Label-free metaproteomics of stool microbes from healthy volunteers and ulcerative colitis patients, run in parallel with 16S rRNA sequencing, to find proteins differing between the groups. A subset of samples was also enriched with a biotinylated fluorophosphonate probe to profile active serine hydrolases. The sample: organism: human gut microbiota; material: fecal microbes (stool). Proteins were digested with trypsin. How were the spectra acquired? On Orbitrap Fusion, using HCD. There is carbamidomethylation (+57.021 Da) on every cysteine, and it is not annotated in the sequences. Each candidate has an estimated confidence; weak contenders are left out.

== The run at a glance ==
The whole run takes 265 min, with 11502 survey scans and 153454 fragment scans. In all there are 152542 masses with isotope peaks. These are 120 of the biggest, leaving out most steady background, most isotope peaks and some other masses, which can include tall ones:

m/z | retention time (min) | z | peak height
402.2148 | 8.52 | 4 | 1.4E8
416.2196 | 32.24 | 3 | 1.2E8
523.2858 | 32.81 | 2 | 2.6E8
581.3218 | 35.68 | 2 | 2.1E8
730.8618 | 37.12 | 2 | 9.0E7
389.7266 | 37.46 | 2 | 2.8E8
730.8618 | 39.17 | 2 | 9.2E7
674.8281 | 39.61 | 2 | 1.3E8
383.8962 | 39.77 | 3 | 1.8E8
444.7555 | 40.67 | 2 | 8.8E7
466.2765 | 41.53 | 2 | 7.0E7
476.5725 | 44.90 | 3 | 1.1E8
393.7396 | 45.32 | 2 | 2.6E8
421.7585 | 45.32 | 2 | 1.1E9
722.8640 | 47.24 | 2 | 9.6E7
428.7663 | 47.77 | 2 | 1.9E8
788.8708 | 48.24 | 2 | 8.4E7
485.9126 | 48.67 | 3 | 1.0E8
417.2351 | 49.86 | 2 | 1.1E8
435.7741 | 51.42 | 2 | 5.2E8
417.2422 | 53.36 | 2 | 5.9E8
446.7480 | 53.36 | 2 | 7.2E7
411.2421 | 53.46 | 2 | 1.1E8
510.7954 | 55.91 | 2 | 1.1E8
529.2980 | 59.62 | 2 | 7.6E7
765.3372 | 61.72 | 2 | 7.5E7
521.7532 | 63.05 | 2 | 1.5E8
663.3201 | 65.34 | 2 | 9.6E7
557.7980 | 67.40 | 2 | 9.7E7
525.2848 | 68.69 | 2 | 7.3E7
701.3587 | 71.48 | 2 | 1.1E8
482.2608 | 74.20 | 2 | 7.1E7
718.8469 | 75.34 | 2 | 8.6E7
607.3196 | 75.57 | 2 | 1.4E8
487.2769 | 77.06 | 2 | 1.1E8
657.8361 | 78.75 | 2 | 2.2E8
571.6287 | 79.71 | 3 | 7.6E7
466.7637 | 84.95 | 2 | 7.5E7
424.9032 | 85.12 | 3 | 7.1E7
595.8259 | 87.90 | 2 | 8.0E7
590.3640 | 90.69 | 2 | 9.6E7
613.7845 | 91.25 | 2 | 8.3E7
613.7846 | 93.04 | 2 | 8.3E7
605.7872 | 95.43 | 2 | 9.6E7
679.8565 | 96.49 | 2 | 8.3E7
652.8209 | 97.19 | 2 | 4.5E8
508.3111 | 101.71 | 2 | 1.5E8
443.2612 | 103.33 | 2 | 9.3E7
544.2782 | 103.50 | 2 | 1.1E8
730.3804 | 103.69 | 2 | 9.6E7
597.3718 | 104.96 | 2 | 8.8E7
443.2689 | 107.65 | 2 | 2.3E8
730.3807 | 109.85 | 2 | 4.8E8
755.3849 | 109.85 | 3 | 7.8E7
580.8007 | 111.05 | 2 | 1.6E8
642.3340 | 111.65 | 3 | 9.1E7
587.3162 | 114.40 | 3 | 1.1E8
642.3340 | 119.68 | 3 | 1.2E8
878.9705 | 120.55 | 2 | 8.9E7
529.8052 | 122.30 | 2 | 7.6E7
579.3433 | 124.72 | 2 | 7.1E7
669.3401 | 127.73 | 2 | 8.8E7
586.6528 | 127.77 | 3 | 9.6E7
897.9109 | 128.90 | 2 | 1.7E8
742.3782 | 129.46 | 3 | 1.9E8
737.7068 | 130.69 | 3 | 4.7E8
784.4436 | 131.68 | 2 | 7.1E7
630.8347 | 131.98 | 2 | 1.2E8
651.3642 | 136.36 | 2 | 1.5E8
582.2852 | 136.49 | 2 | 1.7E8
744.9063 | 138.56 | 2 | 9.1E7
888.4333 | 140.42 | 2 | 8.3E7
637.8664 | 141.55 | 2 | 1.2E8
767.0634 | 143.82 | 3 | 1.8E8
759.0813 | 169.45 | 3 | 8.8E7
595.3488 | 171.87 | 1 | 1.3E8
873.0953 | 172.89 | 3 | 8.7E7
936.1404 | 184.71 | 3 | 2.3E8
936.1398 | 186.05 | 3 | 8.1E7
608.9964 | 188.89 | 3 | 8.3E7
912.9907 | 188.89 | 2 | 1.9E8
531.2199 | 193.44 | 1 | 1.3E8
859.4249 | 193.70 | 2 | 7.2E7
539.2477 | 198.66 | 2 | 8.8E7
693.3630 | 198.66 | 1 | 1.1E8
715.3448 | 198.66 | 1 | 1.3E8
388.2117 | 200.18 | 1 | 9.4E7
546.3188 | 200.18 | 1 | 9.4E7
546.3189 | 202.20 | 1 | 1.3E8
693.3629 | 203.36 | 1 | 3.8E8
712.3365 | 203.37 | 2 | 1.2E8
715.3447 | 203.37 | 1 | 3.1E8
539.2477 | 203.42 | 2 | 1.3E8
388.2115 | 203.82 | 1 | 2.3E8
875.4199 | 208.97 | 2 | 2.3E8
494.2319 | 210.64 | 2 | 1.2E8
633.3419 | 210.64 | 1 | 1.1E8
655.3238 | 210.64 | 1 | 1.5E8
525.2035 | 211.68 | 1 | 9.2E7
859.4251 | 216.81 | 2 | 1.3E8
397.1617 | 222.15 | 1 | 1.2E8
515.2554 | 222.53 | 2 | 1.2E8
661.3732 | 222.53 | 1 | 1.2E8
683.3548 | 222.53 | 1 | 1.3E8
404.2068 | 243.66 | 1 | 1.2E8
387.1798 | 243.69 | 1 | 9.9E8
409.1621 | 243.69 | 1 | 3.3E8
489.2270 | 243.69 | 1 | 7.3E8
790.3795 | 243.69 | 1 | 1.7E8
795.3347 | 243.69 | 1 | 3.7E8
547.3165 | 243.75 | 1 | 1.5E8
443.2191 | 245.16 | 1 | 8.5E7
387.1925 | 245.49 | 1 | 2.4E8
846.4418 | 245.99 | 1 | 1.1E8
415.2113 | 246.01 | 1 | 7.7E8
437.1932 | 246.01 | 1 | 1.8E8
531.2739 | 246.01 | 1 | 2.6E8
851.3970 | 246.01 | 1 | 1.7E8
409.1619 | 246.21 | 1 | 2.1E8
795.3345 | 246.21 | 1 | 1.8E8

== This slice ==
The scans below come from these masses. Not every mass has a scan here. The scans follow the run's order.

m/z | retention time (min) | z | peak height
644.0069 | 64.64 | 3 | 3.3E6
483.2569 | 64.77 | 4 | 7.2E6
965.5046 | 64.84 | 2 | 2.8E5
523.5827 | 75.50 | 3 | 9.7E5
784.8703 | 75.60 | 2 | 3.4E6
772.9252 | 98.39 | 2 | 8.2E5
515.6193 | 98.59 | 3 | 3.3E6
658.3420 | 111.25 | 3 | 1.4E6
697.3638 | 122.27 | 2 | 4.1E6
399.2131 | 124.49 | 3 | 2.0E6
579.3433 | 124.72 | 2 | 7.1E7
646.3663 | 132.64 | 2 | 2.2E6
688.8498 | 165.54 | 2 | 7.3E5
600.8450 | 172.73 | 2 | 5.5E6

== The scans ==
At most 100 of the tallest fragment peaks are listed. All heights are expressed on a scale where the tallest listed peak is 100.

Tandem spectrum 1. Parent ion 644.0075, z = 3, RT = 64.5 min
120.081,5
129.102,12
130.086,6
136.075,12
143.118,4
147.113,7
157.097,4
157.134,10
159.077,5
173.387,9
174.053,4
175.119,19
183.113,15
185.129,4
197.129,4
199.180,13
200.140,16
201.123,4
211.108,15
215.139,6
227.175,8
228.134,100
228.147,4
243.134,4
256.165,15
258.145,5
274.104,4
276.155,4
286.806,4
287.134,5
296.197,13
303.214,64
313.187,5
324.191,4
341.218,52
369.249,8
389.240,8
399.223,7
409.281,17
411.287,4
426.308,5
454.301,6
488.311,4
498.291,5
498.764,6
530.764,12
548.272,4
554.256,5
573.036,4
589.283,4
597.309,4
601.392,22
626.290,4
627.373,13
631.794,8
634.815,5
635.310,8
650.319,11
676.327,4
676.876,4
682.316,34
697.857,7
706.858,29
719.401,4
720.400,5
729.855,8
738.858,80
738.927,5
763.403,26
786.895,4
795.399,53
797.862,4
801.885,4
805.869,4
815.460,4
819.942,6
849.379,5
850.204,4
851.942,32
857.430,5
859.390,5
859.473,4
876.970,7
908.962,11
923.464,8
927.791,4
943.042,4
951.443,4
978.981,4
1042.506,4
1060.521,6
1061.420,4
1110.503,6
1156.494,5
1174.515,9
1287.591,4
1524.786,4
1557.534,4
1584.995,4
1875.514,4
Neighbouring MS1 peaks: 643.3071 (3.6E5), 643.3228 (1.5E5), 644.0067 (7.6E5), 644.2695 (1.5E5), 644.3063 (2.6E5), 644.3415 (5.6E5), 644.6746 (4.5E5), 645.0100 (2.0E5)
Call: LNLIITSDHGM[Oxidation]TTVDKR
Certainty: very high, 99%
Lower-ranked matches: nothing close
Fragment assignments:
175.119: y1
303.214: y2
719.401: y6
923.464: y8
1060.521: y9
530.764: y9 2+
631.794: y11 2+
682.316: y12 2+
738.858: y13 2+
795.399: y14 2+
851.942: y15 2+
908.962: y16 2+
228.134: b2
341.218: b3
454.301: b4
1042.506: y9-H2O
498.764: y9-CH4SO 2+
650.319: y12-CH4SO 2+
706.858: y13-CH4SO 2+
729.855: y13-H2O 2+
763.403: y14-CH4SO 2+
786.895: y14-NH3 2+
819.942: y15-CH4SO 2+
876.970: y16-CH4SO 2+
211.108: b2-NH3
324.191: b3-NH3
200.140: a2
426.308: a4
183.113: TV-H2O internal
197.129: IT-H2O internal
199.180: LI-CO internal
201.123: TV internal
215.139: IT internal
227.175: LI internal

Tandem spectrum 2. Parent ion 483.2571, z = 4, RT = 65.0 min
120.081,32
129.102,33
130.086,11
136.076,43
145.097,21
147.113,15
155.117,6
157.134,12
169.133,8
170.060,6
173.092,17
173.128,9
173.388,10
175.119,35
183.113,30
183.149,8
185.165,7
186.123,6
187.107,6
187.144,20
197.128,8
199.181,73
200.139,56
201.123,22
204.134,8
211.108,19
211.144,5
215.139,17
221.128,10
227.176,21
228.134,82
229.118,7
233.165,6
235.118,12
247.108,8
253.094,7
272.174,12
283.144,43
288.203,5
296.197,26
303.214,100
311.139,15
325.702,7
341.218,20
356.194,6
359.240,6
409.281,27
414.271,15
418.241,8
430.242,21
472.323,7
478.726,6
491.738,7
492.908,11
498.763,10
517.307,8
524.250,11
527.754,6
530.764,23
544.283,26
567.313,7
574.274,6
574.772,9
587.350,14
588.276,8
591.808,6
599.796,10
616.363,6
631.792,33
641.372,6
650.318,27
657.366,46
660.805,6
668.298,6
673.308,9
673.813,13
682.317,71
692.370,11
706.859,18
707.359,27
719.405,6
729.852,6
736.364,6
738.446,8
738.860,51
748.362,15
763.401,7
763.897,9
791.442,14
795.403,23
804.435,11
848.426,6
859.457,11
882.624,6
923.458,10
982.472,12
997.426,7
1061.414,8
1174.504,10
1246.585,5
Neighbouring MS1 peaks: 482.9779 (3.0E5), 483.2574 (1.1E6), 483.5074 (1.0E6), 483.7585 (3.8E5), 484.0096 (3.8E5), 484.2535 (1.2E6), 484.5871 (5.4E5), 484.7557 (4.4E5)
The same neutral mass as scan 1, in a different charge state. The peaks in common include that scan's y2, y6, y8, y9 2+, y11 2+, y12 2+, y13 2+ and y14 2+.
Call: LNLIITSDHGM[Oxidation]TTVDKR
Certainty: very high, 99%
Lower-ranked matches: nothing close
Fragment assignments:
175.119: y1
303.214: y2
418.241: y3
517.307: y4
719.405: y6
923.458: y8
530.764: y9 2+
588.276: y10 2+
631.792: y11 2+
682.317: y12 2+
738.860: y13 2+
492.908: y13 3+
795.403: y14 2+
228.134: b2
341.218: b3
707.359: b13 2+
848.426: y7-H2O
859.457: y8-CH4SO
498.763: y9-CH4SO 2+
599.796: y11-CH4SO 2+
650.318: y12-CH4SO 2+
673.308: y12-H2O 2+
706.859: y13-CH4SO 2+
729.852: y13-H2O 2+
763.401: y14-CH4SO 2+
211.108: b2-NH3
738.446: b7-NH3
200.139: a2
673.813: y12-H2O 2+ M+1
763.897: y14-CH4SO 2+ M+1

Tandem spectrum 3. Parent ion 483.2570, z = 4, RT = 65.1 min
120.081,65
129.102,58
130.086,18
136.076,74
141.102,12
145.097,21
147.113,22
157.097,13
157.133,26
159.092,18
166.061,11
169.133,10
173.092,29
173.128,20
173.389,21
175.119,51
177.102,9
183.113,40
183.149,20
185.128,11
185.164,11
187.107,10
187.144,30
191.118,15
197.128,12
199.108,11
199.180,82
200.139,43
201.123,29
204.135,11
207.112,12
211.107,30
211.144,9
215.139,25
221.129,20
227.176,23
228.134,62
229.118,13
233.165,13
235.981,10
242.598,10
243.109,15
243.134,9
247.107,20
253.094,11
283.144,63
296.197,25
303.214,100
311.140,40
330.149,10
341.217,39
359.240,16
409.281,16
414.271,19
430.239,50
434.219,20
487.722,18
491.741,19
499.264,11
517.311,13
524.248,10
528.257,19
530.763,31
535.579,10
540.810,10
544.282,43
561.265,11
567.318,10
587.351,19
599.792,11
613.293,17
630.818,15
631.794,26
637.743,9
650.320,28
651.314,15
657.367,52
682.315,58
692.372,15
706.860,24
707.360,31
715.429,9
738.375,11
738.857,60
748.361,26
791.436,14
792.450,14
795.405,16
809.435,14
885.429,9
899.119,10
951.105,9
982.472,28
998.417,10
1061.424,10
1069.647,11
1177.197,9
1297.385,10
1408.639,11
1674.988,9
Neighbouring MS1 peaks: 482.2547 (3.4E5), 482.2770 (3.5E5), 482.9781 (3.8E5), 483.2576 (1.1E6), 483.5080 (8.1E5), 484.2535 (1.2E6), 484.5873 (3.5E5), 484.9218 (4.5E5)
The same precursor as scan 2 and at about the same time. Recurring here: scan 2's y1, y2, y4, y9 2+, y11 2+, y12 2+, y13 2+ and y14 2+.
Call: LNLIITSDHGM[Oxidation]TTVDKR
Certainty: very high, 99%
Lower-ranked matches: nothing close
Fragment assignments:
175.119: y1
303.214: y2
517.311: y4
530.763: y9 2+
631.794: y11 2+
682.315: y12 2+
738.857: y13 2+
795.405: y14 2+
228.134: b2
341.217: b3
707.360: b13 2+
599.792: y11-CH4SO 2+
650.320: y12-CH4SO 2+
706.860: y13-CH4SO 2+
211.107: b2-NH3
200.139: a2

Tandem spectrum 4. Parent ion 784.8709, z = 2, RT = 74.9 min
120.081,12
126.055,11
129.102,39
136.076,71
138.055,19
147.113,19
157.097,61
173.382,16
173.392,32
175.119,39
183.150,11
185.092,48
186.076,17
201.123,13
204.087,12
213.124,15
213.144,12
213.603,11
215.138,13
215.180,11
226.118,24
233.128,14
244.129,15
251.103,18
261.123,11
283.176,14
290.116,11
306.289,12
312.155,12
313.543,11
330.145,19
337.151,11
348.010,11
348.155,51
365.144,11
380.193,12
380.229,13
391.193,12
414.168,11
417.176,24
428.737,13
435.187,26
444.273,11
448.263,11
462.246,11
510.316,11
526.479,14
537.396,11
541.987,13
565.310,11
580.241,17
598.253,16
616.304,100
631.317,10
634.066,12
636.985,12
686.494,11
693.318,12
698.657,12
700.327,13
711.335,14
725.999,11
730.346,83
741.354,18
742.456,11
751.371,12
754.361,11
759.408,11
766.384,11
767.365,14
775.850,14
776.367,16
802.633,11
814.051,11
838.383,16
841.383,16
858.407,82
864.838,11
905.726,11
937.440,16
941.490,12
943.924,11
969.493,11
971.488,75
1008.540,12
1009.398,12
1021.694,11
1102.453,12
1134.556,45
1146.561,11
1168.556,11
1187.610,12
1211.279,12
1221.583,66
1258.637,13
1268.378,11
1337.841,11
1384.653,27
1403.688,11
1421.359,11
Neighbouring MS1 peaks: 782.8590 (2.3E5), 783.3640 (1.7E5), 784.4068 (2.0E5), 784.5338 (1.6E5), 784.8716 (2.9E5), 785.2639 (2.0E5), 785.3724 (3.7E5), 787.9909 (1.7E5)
Call: SPYSYLQNPQSER
Certainty: very high, 99%
Lower-ranked matches: nothing close
Fragment assignments:
175.119: y1
391.193: y3
616.304: y5
730.346: y6
858.407: y7
971.488: y8
1134.556: y9
1221.583: y10
1384.653: y11
741.354: y12 2+
185.092: b2
348.155: b3
435.187: b4
598.253: b5
711.335: b6
841.383: y7-NH3
330.145: b3-H2O
417.176: b4-H2O
580.241: b5-H2O
693.318: b6-H2O
157.097: a2
226.118: PQ internal
233.128: PY-CO internal
251.103: YS internal
261.123: PY internal
414.168: YSY internal
136.076: imm(Y)

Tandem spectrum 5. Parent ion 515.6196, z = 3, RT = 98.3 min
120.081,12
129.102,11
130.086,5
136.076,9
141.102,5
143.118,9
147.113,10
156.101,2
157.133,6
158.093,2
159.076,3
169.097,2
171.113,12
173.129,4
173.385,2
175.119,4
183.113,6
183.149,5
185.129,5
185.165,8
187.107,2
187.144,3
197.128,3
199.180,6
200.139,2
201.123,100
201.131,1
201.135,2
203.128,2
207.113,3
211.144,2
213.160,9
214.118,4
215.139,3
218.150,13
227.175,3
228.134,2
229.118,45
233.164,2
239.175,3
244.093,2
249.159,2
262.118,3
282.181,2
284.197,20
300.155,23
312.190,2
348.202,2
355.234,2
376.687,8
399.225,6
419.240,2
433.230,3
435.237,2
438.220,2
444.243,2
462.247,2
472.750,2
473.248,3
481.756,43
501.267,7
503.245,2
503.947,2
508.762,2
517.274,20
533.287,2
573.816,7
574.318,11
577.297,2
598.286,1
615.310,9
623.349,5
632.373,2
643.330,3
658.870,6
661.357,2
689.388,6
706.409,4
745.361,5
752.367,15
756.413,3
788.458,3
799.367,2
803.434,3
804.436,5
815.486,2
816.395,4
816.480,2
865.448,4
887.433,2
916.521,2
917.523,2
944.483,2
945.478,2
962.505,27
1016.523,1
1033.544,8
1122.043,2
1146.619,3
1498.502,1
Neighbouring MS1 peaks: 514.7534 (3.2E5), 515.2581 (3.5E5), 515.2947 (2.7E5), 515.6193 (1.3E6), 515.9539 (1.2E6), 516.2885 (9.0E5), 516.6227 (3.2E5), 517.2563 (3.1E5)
Call: DLAVLAPLHNGPEAK
Certainty: very high, 99%
Lower-ranked matches: nothing close
Fragment assignments:
147.113: y1
218.150: y2
444.243: y4
501.267: y5
615.310: y6
752.367: y7
376.687: y7 2+
865.448: y8
433.230: y8 2+
962.505: y9
481.756: y9 2+
1033.544: y10
517.274: y10 2+
1146.619: y11
573.816: y11 2+
623.349: y12 2+
658.870: y13 2+
229.118: b2
300.155: b3
399.225: b4
129.102: y1-H2O
130.086: y1-NH3
200.139: y2-H2O
598.286: y6-NH3
945.478: y9-NH3
472.750: y9-H2O 2+
473.248: y9-NH3 2+
1016.523: y10-NH3
508.762: y10-NH3 2+
706.409: y14-H2O 2+
201.123: a2
141.102: AP-CO internal
143.118: AV-CO internal
157.133: LA-CO internal
169.097: AP internal
171.113: AV internal
183.149: PL-CO internal
185.129: LA internal
185.165: VL-CO internal
211.144: PL internal
213.160: VL internal
282.181: LAP internal
284.197: LAV internal
348.202: PLH internal
355.234: AVLA internal
419.240: APLH internal
462.247: PLHN internal

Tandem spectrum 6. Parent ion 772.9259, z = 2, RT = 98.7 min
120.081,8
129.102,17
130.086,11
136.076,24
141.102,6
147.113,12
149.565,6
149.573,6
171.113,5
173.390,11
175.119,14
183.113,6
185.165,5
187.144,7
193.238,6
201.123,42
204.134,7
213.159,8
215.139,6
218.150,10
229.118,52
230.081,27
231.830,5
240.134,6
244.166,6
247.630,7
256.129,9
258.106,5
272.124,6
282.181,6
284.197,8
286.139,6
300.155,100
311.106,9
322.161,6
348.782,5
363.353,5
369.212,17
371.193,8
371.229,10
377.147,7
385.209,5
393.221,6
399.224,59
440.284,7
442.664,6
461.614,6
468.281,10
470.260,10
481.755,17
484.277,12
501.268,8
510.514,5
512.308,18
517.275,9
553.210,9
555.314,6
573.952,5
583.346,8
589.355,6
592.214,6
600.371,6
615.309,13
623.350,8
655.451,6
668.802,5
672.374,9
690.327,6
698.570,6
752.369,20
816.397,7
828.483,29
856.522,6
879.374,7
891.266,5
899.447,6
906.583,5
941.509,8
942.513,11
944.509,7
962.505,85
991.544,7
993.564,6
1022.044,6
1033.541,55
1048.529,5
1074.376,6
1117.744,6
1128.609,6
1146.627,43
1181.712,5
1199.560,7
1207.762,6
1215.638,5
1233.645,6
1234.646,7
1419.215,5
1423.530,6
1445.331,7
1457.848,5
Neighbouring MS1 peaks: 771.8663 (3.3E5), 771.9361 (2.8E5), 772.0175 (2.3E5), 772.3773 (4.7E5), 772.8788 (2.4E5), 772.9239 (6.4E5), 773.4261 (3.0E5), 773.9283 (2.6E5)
Same neutral mass as scan 5, in a different charge state and at about the same time. The peaks in common include that scan's y6, y7, y9, y9 2+, y10, y10 2+, y11 and y12 2+.
Call: DLAVLAPLHNGPEAK
Certainty: very high, 99%
Lower-ranked matches: nothing close
Fragment assignments:
147.113: y1
218.150: y2
501.268: y5
615.309: y6
752.369: y7
962.505: y9
481.755: y9 2+
1033.541: y10
517.275: y10 2+
1146.627: y11
623.350: y12 2+
229.118: b2
300.155: b3
399.224: b4
512.308: b5
583.346: b6
129.102: y1-H2O
130.086: y1-NH3
1128.609: y11-H2O
201.123: a2
371.229: a4
171.113: AV internal
185.165: VL-CO internal
213.159: VL internal
282.181: LAP internal
284.197: LAV internal

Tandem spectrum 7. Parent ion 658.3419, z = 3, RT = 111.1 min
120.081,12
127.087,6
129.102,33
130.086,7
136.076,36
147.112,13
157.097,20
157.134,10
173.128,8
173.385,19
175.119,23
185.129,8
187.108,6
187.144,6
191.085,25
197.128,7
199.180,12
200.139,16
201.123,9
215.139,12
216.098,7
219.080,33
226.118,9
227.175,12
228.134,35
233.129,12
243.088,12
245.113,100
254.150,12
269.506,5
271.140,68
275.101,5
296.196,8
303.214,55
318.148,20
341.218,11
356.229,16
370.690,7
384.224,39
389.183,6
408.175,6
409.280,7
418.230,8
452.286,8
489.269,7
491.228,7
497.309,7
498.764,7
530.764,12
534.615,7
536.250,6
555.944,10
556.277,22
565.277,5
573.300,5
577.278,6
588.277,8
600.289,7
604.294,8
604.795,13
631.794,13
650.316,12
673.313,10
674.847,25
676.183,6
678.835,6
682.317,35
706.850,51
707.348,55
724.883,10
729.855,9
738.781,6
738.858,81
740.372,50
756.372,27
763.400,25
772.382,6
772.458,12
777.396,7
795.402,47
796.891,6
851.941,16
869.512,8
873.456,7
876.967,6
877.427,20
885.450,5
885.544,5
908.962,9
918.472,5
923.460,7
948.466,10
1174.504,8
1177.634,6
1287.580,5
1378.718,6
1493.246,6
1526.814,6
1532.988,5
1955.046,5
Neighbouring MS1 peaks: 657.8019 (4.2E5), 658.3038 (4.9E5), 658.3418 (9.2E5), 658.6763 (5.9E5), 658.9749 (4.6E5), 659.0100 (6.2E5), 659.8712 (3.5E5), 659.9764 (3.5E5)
Compared with scan 1, the neutral mass is about 43.00 Da heavier. The peaks in common include scan 1's y8, y9 2+, y11 2+, y12 2+, y13 2+, y14 2+, y15 2+ and y16 2+. Moved by the same mass: that scan's b2 to 271.140, b3 to 384.224, b4 to 497.309.
Call: [Carbamyl]-LNLIITSDHGM[Oxidation]TTVDKR
Certainty: high, 85%
Lower-ranked matches: anything else [very low, 15%]
Fragment assignments:
175.119: y1
303.214: y2
923.460: y8
530.764: y9 2+
588.277: y10 2+
631.794: y11 2+
682.317: y12 2+
738.858: y13 2+
795.402: y14 2+
851.941: y15 2+
908.962: y16 2+
157.097: b1
271.140: b2
384.224: b3
497.309: b4
498.764: y9-CH4SO 2+
556.277: y10-CH4SO 2+
650.316: y12-CH4SO 2+
673.313: y12-H2O 2+
729.855: y13-H2O 2+
763.400: y14-CH4SO 2+
876.967: y16-CH4SO 2+
129.102: a1
356.229: a3
341.218: NLI internal

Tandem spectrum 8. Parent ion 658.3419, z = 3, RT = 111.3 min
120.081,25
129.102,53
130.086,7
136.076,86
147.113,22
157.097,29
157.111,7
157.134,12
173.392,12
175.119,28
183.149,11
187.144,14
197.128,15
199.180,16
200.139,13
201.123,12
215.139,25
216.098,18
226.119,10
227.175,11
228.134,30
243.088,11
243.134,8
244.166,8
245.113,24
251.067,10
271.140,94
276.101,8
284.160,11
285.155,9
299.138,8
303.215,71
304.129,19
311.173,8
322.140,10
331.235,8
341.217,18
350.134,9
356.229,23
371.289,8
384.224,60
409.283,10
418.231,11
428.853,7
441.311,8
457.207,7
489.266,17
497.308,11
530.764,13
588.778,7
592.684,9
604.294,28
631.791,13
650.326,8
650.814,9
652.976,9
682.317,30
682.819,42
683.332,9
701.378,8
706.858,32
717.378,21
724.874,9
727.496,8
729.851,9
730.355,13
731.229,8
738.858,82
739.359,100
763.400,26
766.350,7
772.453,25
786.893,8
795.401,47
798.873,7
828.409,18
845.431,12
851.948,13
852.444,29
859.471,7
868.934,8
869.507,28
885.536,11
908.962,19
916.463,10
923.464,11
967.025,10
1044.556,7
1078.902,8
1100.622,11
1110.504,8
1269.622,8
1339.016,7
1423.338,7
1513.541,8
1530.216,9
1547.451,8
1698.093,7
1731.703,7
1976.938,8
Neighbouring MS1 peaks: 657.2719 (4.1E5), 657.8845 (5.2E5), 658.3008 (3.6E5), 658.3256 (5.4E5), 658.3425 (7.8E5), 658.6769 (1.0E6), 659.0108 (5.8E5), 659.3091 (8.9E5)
The same precursor as scan 7 and at about the same time. Shared peaks include scan 7's y8, y9 2+, y11 2+, y12 2+, y13 2+, y14 2+, y15 2+ and y16 2+.
Call: [Carbamyl]-LNLIITSDHGM[Oxidation]TTVDKR
Certainty: high, 85%
Lower-ranked matches: anything else [very low, 15%]
Fragment assignments:
175.119: y1
303.215: y2
923.464: y8
530.764: y9 2+
631.791: y11 2+
682.317: y12 2+
738.858: y13 2+
795.401: y14 2+
851.948: y15 2+
908.962: y16 2+
157.097: b1
271.140: b2
384.224: b3
497.308: b4
706.858: y13-CH4SO 2+
729.851: y13-H2O 2+
763.400: y14-CH4SO 2+
786.893: y14-NH3 2+
129.102: a1
356.229: a3
341.217: NLI internal
682.819: y12 2+ M+1
730.355: y13-H2O 2+ M+1
739.359: y13 2+ M+1

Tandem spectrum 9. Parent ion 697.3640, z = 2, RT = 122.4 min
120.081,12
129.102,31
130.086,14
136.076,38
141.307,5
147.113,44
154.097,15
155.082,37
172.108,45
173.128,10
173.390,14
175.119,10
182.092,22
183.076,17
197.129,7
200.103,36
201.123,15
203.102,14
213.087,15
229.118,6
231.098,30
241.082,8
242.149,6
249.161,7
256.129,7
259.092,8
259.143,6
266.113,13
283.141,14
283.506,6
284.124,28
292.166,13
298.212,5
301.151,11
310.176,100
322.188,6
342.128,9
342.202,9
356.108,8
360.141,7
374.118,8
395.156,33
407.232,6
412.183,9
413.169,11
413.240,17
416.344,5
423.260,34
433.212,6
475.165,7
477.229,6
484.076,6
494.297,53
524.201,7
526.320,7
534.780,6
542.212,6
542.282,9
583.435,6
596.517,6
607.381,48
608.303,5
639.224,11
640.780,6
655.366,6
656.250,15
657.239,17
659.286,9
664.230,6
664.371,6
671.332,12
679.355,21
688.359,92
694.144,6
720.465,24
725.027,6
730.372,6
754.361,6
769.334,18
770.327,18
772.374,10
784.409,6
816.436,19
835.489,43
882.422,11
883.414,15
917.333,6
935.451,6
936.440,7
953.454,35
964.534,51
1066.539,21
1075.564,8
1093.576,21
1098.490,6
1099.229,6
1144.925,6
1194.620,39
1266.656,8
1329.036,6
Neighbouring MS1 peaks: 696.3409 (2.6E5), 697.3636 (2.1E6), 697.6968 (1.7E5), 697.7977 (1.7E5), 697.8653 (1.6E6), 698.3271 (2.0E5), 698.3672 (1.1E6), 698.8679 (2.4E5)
Call: QATEEDILAIYK
Certainty: very high, 99%
Lower-ranked matches: nothing close
Fragment assignments:
147.113: y1
310.176: y2
423.260: y3
494.297: y4
607.381: y5
720.465: y6
835.489: y7
964.534: y8
1093.576: y9
1194.620: y10
200.103: b2
301.151: b3
129.102: y1-H2O
130.086: y1-NH3
292.166: y2-H2O
1075.564: y9-H2O
182.092: b2-H2O
183.076: b2-NH3
283.141: b3-H2O
284.124: b3-NH3
412.183: b4-H2O
413.169: b4-NH3
542.212: b5-NH3
656.250: b6-H2O
657.239: b6-NH3
769.334: b7-H2O
770.327: b7-NH3
882.422: b8-H2O
953.454: b9-H2O
1066.539: b10-H2O
172.108: a2
688.359: precursor-H2O 2+
201.123: DI-CO internal
203.102: TE-CO internal
213.087: TE-H2O internal
229.118: DI internal
231.098: TE internal
241.082: EE-H2O internal
259.092: EE internal
298.212: ILA internal
342.128: TEE-H2O internal
342.202: DIL internal
356.108: EED-H2O internal
360.141: TEE internal
374.118: EED internal
413.240: DILA internal
475.165: TEED internal
136.076: imm(Y)

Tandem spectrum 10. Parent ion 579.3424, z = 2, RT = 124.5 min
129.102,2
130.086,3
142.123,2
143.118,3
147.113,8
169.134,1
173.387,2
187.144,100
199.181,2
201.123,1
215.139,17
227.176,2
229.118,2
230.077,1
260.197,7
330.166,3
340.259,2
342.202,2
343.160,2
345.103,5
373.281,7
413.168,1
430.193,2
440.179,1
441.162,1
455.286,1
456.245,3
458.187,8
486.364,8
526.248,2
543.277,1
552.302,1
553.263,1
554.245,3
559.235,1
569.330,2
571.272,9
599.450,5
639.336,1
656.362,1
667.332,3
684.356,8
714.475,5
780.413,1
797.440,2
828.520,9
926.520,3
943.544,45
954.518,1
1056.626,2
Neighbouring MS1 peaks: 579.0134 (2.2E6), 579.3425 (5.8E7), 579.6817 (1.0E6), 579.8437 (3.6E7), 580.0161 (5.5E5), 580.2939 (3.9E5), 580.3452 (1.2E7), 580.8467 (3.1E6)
Call: TLDNDILLIK
Certainty: very high, 99%
Lower-ranked matches: nothing close
Fragment assignments:
147.113: y1
260.197: y2
373.281: y3
486.364: y4
599.450: y5
714.475: y6
828.520: y7
943.544: y8
1056.626: y9
215.139: b2
330.166: b3
559.235: b5
129.102: y1-H2O
130.086: y1-NH3
926.520: y8-NH3
187.144: a2
199.181: IL-CO internal
201.123: LD-CO internal
227.176: IL internal
229.118: LD internal
230.077: DN internal
340.259: ILL internal
342.202: DIL internal
343.160: LDN internal
345.103: DND internal
455.286: DILL internal
456.245: NDIL internal
458.187: LDND internal

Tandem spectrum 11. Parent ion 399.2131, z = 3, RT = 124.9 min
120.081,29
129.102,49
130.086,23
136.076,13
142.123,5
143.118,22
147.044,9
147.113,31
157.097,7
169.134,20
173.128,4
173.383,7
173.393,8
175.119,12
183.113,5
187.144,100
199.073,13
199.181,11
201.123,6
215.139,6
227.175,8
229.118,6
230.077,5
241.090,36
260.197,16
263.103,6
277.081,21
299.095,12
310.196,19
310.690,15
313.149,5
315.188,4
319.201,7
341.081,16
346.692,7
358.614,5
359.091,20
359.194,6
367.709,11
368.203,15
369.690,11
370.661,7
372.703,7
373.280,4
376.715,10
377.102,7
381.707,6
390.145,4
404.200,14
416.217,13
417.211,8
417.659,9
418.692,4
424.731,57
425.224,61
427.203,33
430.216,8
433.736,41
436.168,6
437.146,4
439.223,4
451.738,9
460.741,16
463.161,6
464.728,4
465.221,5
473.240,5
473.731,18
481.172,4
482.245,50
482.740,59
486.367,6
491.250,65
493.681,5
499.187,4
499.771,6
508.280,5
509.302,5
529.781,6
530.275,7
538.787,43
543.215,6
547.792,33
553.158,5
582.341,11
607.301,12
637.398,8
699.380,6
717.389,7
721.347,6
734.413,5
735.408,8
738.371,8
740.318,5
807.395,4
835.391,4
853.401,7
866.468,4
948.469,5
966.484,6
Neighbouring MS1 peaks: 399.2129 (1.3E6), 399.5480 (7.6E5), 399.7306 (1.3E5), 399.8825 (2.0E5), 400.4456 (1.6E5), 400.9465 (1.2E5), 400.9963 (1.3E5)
Call: unassigned

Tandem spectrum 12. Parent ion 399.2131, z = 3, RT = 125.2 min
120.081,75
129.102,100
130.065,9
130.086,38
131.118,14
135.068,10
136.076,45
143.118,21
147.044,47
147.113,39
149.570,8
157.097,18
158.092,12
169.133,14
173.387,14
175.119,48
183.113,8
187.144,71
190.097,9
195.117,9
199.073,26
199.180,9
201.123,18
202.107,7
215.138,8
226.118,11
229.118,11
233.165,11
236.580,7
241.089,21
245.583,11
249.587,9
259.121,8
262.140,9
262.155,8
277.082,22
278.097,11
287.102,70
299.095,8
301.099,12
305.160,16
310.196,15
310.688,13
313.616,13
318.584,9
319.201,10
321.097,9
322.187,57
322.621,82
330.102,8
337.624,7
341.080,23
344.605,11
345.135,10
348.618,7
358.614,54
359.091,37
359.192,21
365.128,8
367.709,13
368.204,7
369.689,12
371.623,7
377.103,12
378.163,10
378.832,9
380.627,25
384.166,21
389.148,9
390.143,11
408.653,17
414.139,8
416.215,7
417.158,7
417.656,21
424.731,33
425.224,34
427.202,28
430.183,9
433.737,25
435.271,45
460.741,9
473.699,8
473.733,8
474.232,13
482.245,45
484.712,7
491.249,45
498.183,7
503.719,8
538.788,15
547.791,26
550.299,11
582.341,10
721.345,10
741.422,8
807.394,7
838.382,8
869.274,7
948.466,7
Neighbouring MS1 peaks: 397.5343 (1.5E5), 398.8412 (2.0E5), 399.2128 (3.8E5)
Call: TLDNDILLIK + a calcium ion in place of two protons (+37.947 Da) (site open)
Certainty: high, 90%
Lower-ranked matches: nothing close
Fragment assignments:
147.113: y1
187.144: y3 2+
433.737: y7 2+
491.249: y8 2+
547.791: y9 2+
215.138: b2
129.102: y1-H2O
130.086: y1-NH3
367.709: y6-H2O 2+
368.204: y6-NH3 2+
424.731: y7-H2O 2+
425.224: y7-NH3 2+
482.245: y8-H2O 2+
538.788: y9-H2O 2+

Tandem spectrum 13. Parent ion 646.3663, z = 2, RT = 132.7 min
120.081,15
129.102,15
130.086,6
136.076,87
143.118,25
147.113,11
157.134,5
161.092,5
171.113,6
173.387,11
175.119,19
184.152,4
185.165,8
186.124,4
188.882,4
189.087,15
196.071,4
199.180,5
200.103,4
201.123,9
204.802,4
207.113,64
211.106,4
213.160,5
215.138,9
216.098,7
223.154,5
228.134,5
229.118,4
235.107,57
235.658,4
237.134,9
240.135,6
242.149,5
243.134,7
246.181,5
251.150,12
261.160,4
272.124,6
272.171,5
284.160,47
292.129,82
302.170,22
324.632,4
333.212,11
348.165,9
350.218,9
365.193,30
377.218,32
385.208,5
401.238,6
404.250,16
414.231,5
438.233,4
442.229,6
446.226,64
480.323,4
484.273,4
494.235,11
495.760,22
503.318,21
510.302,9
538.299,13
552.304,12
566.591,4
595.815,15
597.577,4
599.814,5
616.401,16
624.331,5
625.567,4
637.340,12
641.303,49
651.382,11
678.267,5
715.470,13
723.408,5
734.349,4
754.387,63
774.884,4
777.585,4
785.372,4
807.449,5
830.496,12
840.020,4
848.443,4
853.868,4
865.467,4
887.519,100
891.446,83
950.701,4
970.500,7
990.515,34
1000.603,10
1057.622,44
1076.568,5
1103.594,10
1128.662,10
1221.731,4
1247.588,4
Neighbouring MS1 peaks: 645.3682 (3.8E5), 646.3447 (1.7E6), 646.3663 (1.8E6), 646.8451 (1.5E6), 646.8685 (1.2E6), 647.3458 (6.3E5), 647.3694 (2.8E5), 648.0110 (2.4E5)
Call: YAGIGDVIVASVK
Certainty: very high, 99%
Lower-ranked matches: nothing close
Fragment assignments:
147.113: y1
246.181: y2
333.212: y3
404.250: y4
503.318: y5
616.401: y6
715.470: y7
830.496: y8
887.519: y9
1000.603: y10
1057.622: y11
1128.662: y12
235.107: b2
292.129: b3
129.102: y1-H2O
130.086: y1-NH3
207.113: a2
228.134: GIG internal
242.149: AGI internal
272.124: GDV internal
385.208: IGDV internal
136.076: imm(Y)

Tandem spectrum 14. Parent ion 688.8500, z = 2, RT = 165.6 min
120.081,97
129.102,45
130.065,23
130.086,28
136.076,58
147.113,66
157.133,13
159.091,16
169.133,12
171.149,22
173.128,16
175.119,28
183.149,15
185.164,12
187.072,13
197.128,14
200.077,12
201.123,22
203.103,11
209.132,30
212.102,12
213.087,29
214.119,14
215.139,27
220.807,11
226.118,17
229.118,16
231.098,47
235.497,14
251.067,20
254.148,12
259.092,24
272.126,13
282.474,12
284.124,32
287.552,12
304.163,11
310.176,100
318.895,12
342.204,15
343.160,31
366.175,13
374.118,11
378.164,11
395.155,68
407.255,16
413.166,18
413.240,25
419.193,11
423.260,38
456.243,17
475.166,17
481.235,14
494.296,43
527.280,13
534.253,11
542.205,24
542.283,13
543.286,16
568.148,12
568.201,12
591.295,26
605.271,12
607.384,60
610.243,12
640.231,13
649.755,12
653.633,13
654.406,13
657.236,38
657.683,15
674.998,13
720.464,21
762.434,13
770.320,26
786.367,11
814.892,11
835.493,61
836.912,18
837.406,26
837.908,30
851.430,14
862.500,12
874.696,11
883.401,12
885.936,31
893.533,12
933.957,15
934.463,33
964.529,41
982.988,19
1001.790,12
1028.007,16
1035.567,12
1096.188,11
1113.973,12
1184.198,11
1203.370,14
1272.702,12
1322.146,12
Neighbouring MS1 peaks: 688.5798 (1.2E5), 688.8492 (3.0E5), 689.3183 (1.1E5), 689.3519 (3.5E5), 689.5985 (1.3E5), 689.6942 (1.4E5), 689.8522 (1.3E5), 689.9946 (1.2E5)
Compared with scan 9, this peptide measures about 17.03 Da lighter. The peaks in common include that scan's y1, y2, y3, y4, y5, y6, y7 and y8. Shifted by that mass: scan 9's b3 to 284.124.
Call: [Gln->pyro-Glu]-QATEEDILAIYK
Certainty: very high, 99%
Lower-ranked matches: nothing close
Fragment assignments:
147.113: y1
310.176: y2
423.260: y3
494.296: y4
607.384: y5
720.464: y6
835.493: y7
964.529: y8
284.124: b3
413.166: b4
542.205: b5
657.236: b6
770.320: b7
883.401: b8
129.102: y1-H2O
130.086: y1-NH3
395.155: b4-H2O
342.204: DIL internal
374.118: EED internal
413.240: DILA internal
475.166: TEED internal
136.076: imm(Y)

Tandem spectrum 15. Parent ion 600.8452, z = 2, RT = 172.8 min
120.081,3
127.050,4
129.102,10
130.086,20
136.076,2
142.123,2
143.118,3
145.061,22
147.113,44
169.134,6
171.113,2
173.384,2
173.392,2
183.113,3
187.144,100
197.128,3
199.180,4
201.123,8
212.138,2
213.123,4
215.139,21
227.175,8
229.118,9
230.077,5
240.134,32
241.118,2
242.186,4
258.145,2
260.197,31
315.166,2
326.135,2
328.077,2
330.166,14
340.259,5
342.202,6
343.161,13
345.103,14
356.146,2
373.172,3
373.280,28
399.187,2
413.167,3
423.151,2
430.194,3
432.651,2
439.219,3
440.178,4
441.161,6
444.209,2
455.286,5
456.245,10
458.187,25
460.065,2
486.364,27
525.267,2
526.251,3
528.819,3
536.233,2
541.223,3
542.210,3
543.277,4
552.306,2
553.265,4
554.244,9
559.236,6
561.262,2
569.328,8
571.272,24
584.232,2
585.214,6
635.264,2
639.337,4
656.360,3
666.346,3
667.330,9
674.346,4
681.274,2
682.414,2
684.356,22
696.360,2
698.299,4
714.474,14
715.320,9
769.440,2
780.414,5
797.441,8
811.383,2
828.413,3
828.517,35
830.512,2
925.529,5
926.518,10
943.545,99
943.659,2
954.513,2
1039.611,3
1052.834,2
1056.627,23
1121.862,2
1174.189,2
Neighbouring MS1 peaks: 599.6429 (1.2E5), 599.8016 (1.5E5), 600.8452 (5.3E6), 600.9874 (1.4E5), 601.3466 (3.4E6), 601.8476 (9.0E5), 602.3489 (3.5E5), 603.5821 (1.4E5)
Relative to scan 10, this peptide measures about 43.01 Da heavier. Shared peaks include that scan's y1, y2, y3, y4, y6, y7, y8 and y9. Moved by the same mass: that scan's b2 to 258.145, b3 to 373.172.
Call: [Carbamyl]-TLDNDILLIK
Certainty: low, 50%
Lower-ranked matches: anything else [low, 50%]
Fragment assignments:
147.113: y1
260.197: y2
373.280: y3
486.364: y4
714.474: y6
828.517: y7
943.545: y8
1056.627: y9
528.819: y9 2+
145.061: b1
258.145: b2
373.172: b3
715.320: b6
828.413: b7
129.102: y1-H2O
130.086: y1-NH3
242.186: y2-H2O
925.529: y8-H2O
926.518: y8-NH3
1039.611: y9-NH3
240.134: b2-H2O
584.232: b5-H2O
585.214: b5-NH3
698.299: b6-NH3
811.383: b7-NH3
199.180: IL-CO internal
201.123: LD-CO internal
227.175: IL internal
229.118: LD internal
230.077: DN internal
340.259: ILL internal
342.202: DIL internal
343.161: LDN internal
345.103: DND internal
455.286: DILL internal
456.245: NDIL internal
458.187: LDND internal

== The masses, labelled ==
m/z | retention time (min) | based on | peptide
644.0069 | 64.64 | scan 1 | LNLIITSDHGM[Oxidation]TTVDKR
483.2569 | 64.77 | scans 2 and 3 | LNLIITSDHGM[Oxidation]TTVDKR
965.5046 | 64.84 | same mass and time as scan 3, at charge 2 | LNLIITSDHGM[Oxidation]TTVDKR
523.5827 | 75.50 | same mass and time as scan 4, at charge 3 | SPYSYLQNPQSER
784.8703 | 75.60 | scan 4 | SPYSYLQNPQSER
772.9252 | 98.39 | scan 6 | DLAVLAPLHNGPEAK
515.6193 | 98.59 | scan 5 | DLAVLAPLHNGPEAK
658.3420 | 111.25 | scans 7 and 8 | [Carbamyl]-LNLIITSDHGM[Oxidation]TTVDKR
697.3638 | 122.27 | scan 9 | QATEEDILAIYK
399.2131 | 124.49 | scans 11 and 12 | TLDNDILLIK with a calcium ion in place of two protons (+37.947 Da); the site is not settled
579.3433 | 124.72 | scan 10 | TLDNDILLIK
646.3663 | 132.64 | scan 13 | YAGIGDVIVASVK
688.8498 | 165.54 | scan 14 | [Gln->pyro-Glu]-QATEEDILAIYK
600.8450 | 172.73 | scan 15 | [Carbamyl]-TLDNDILLIK (uncertain)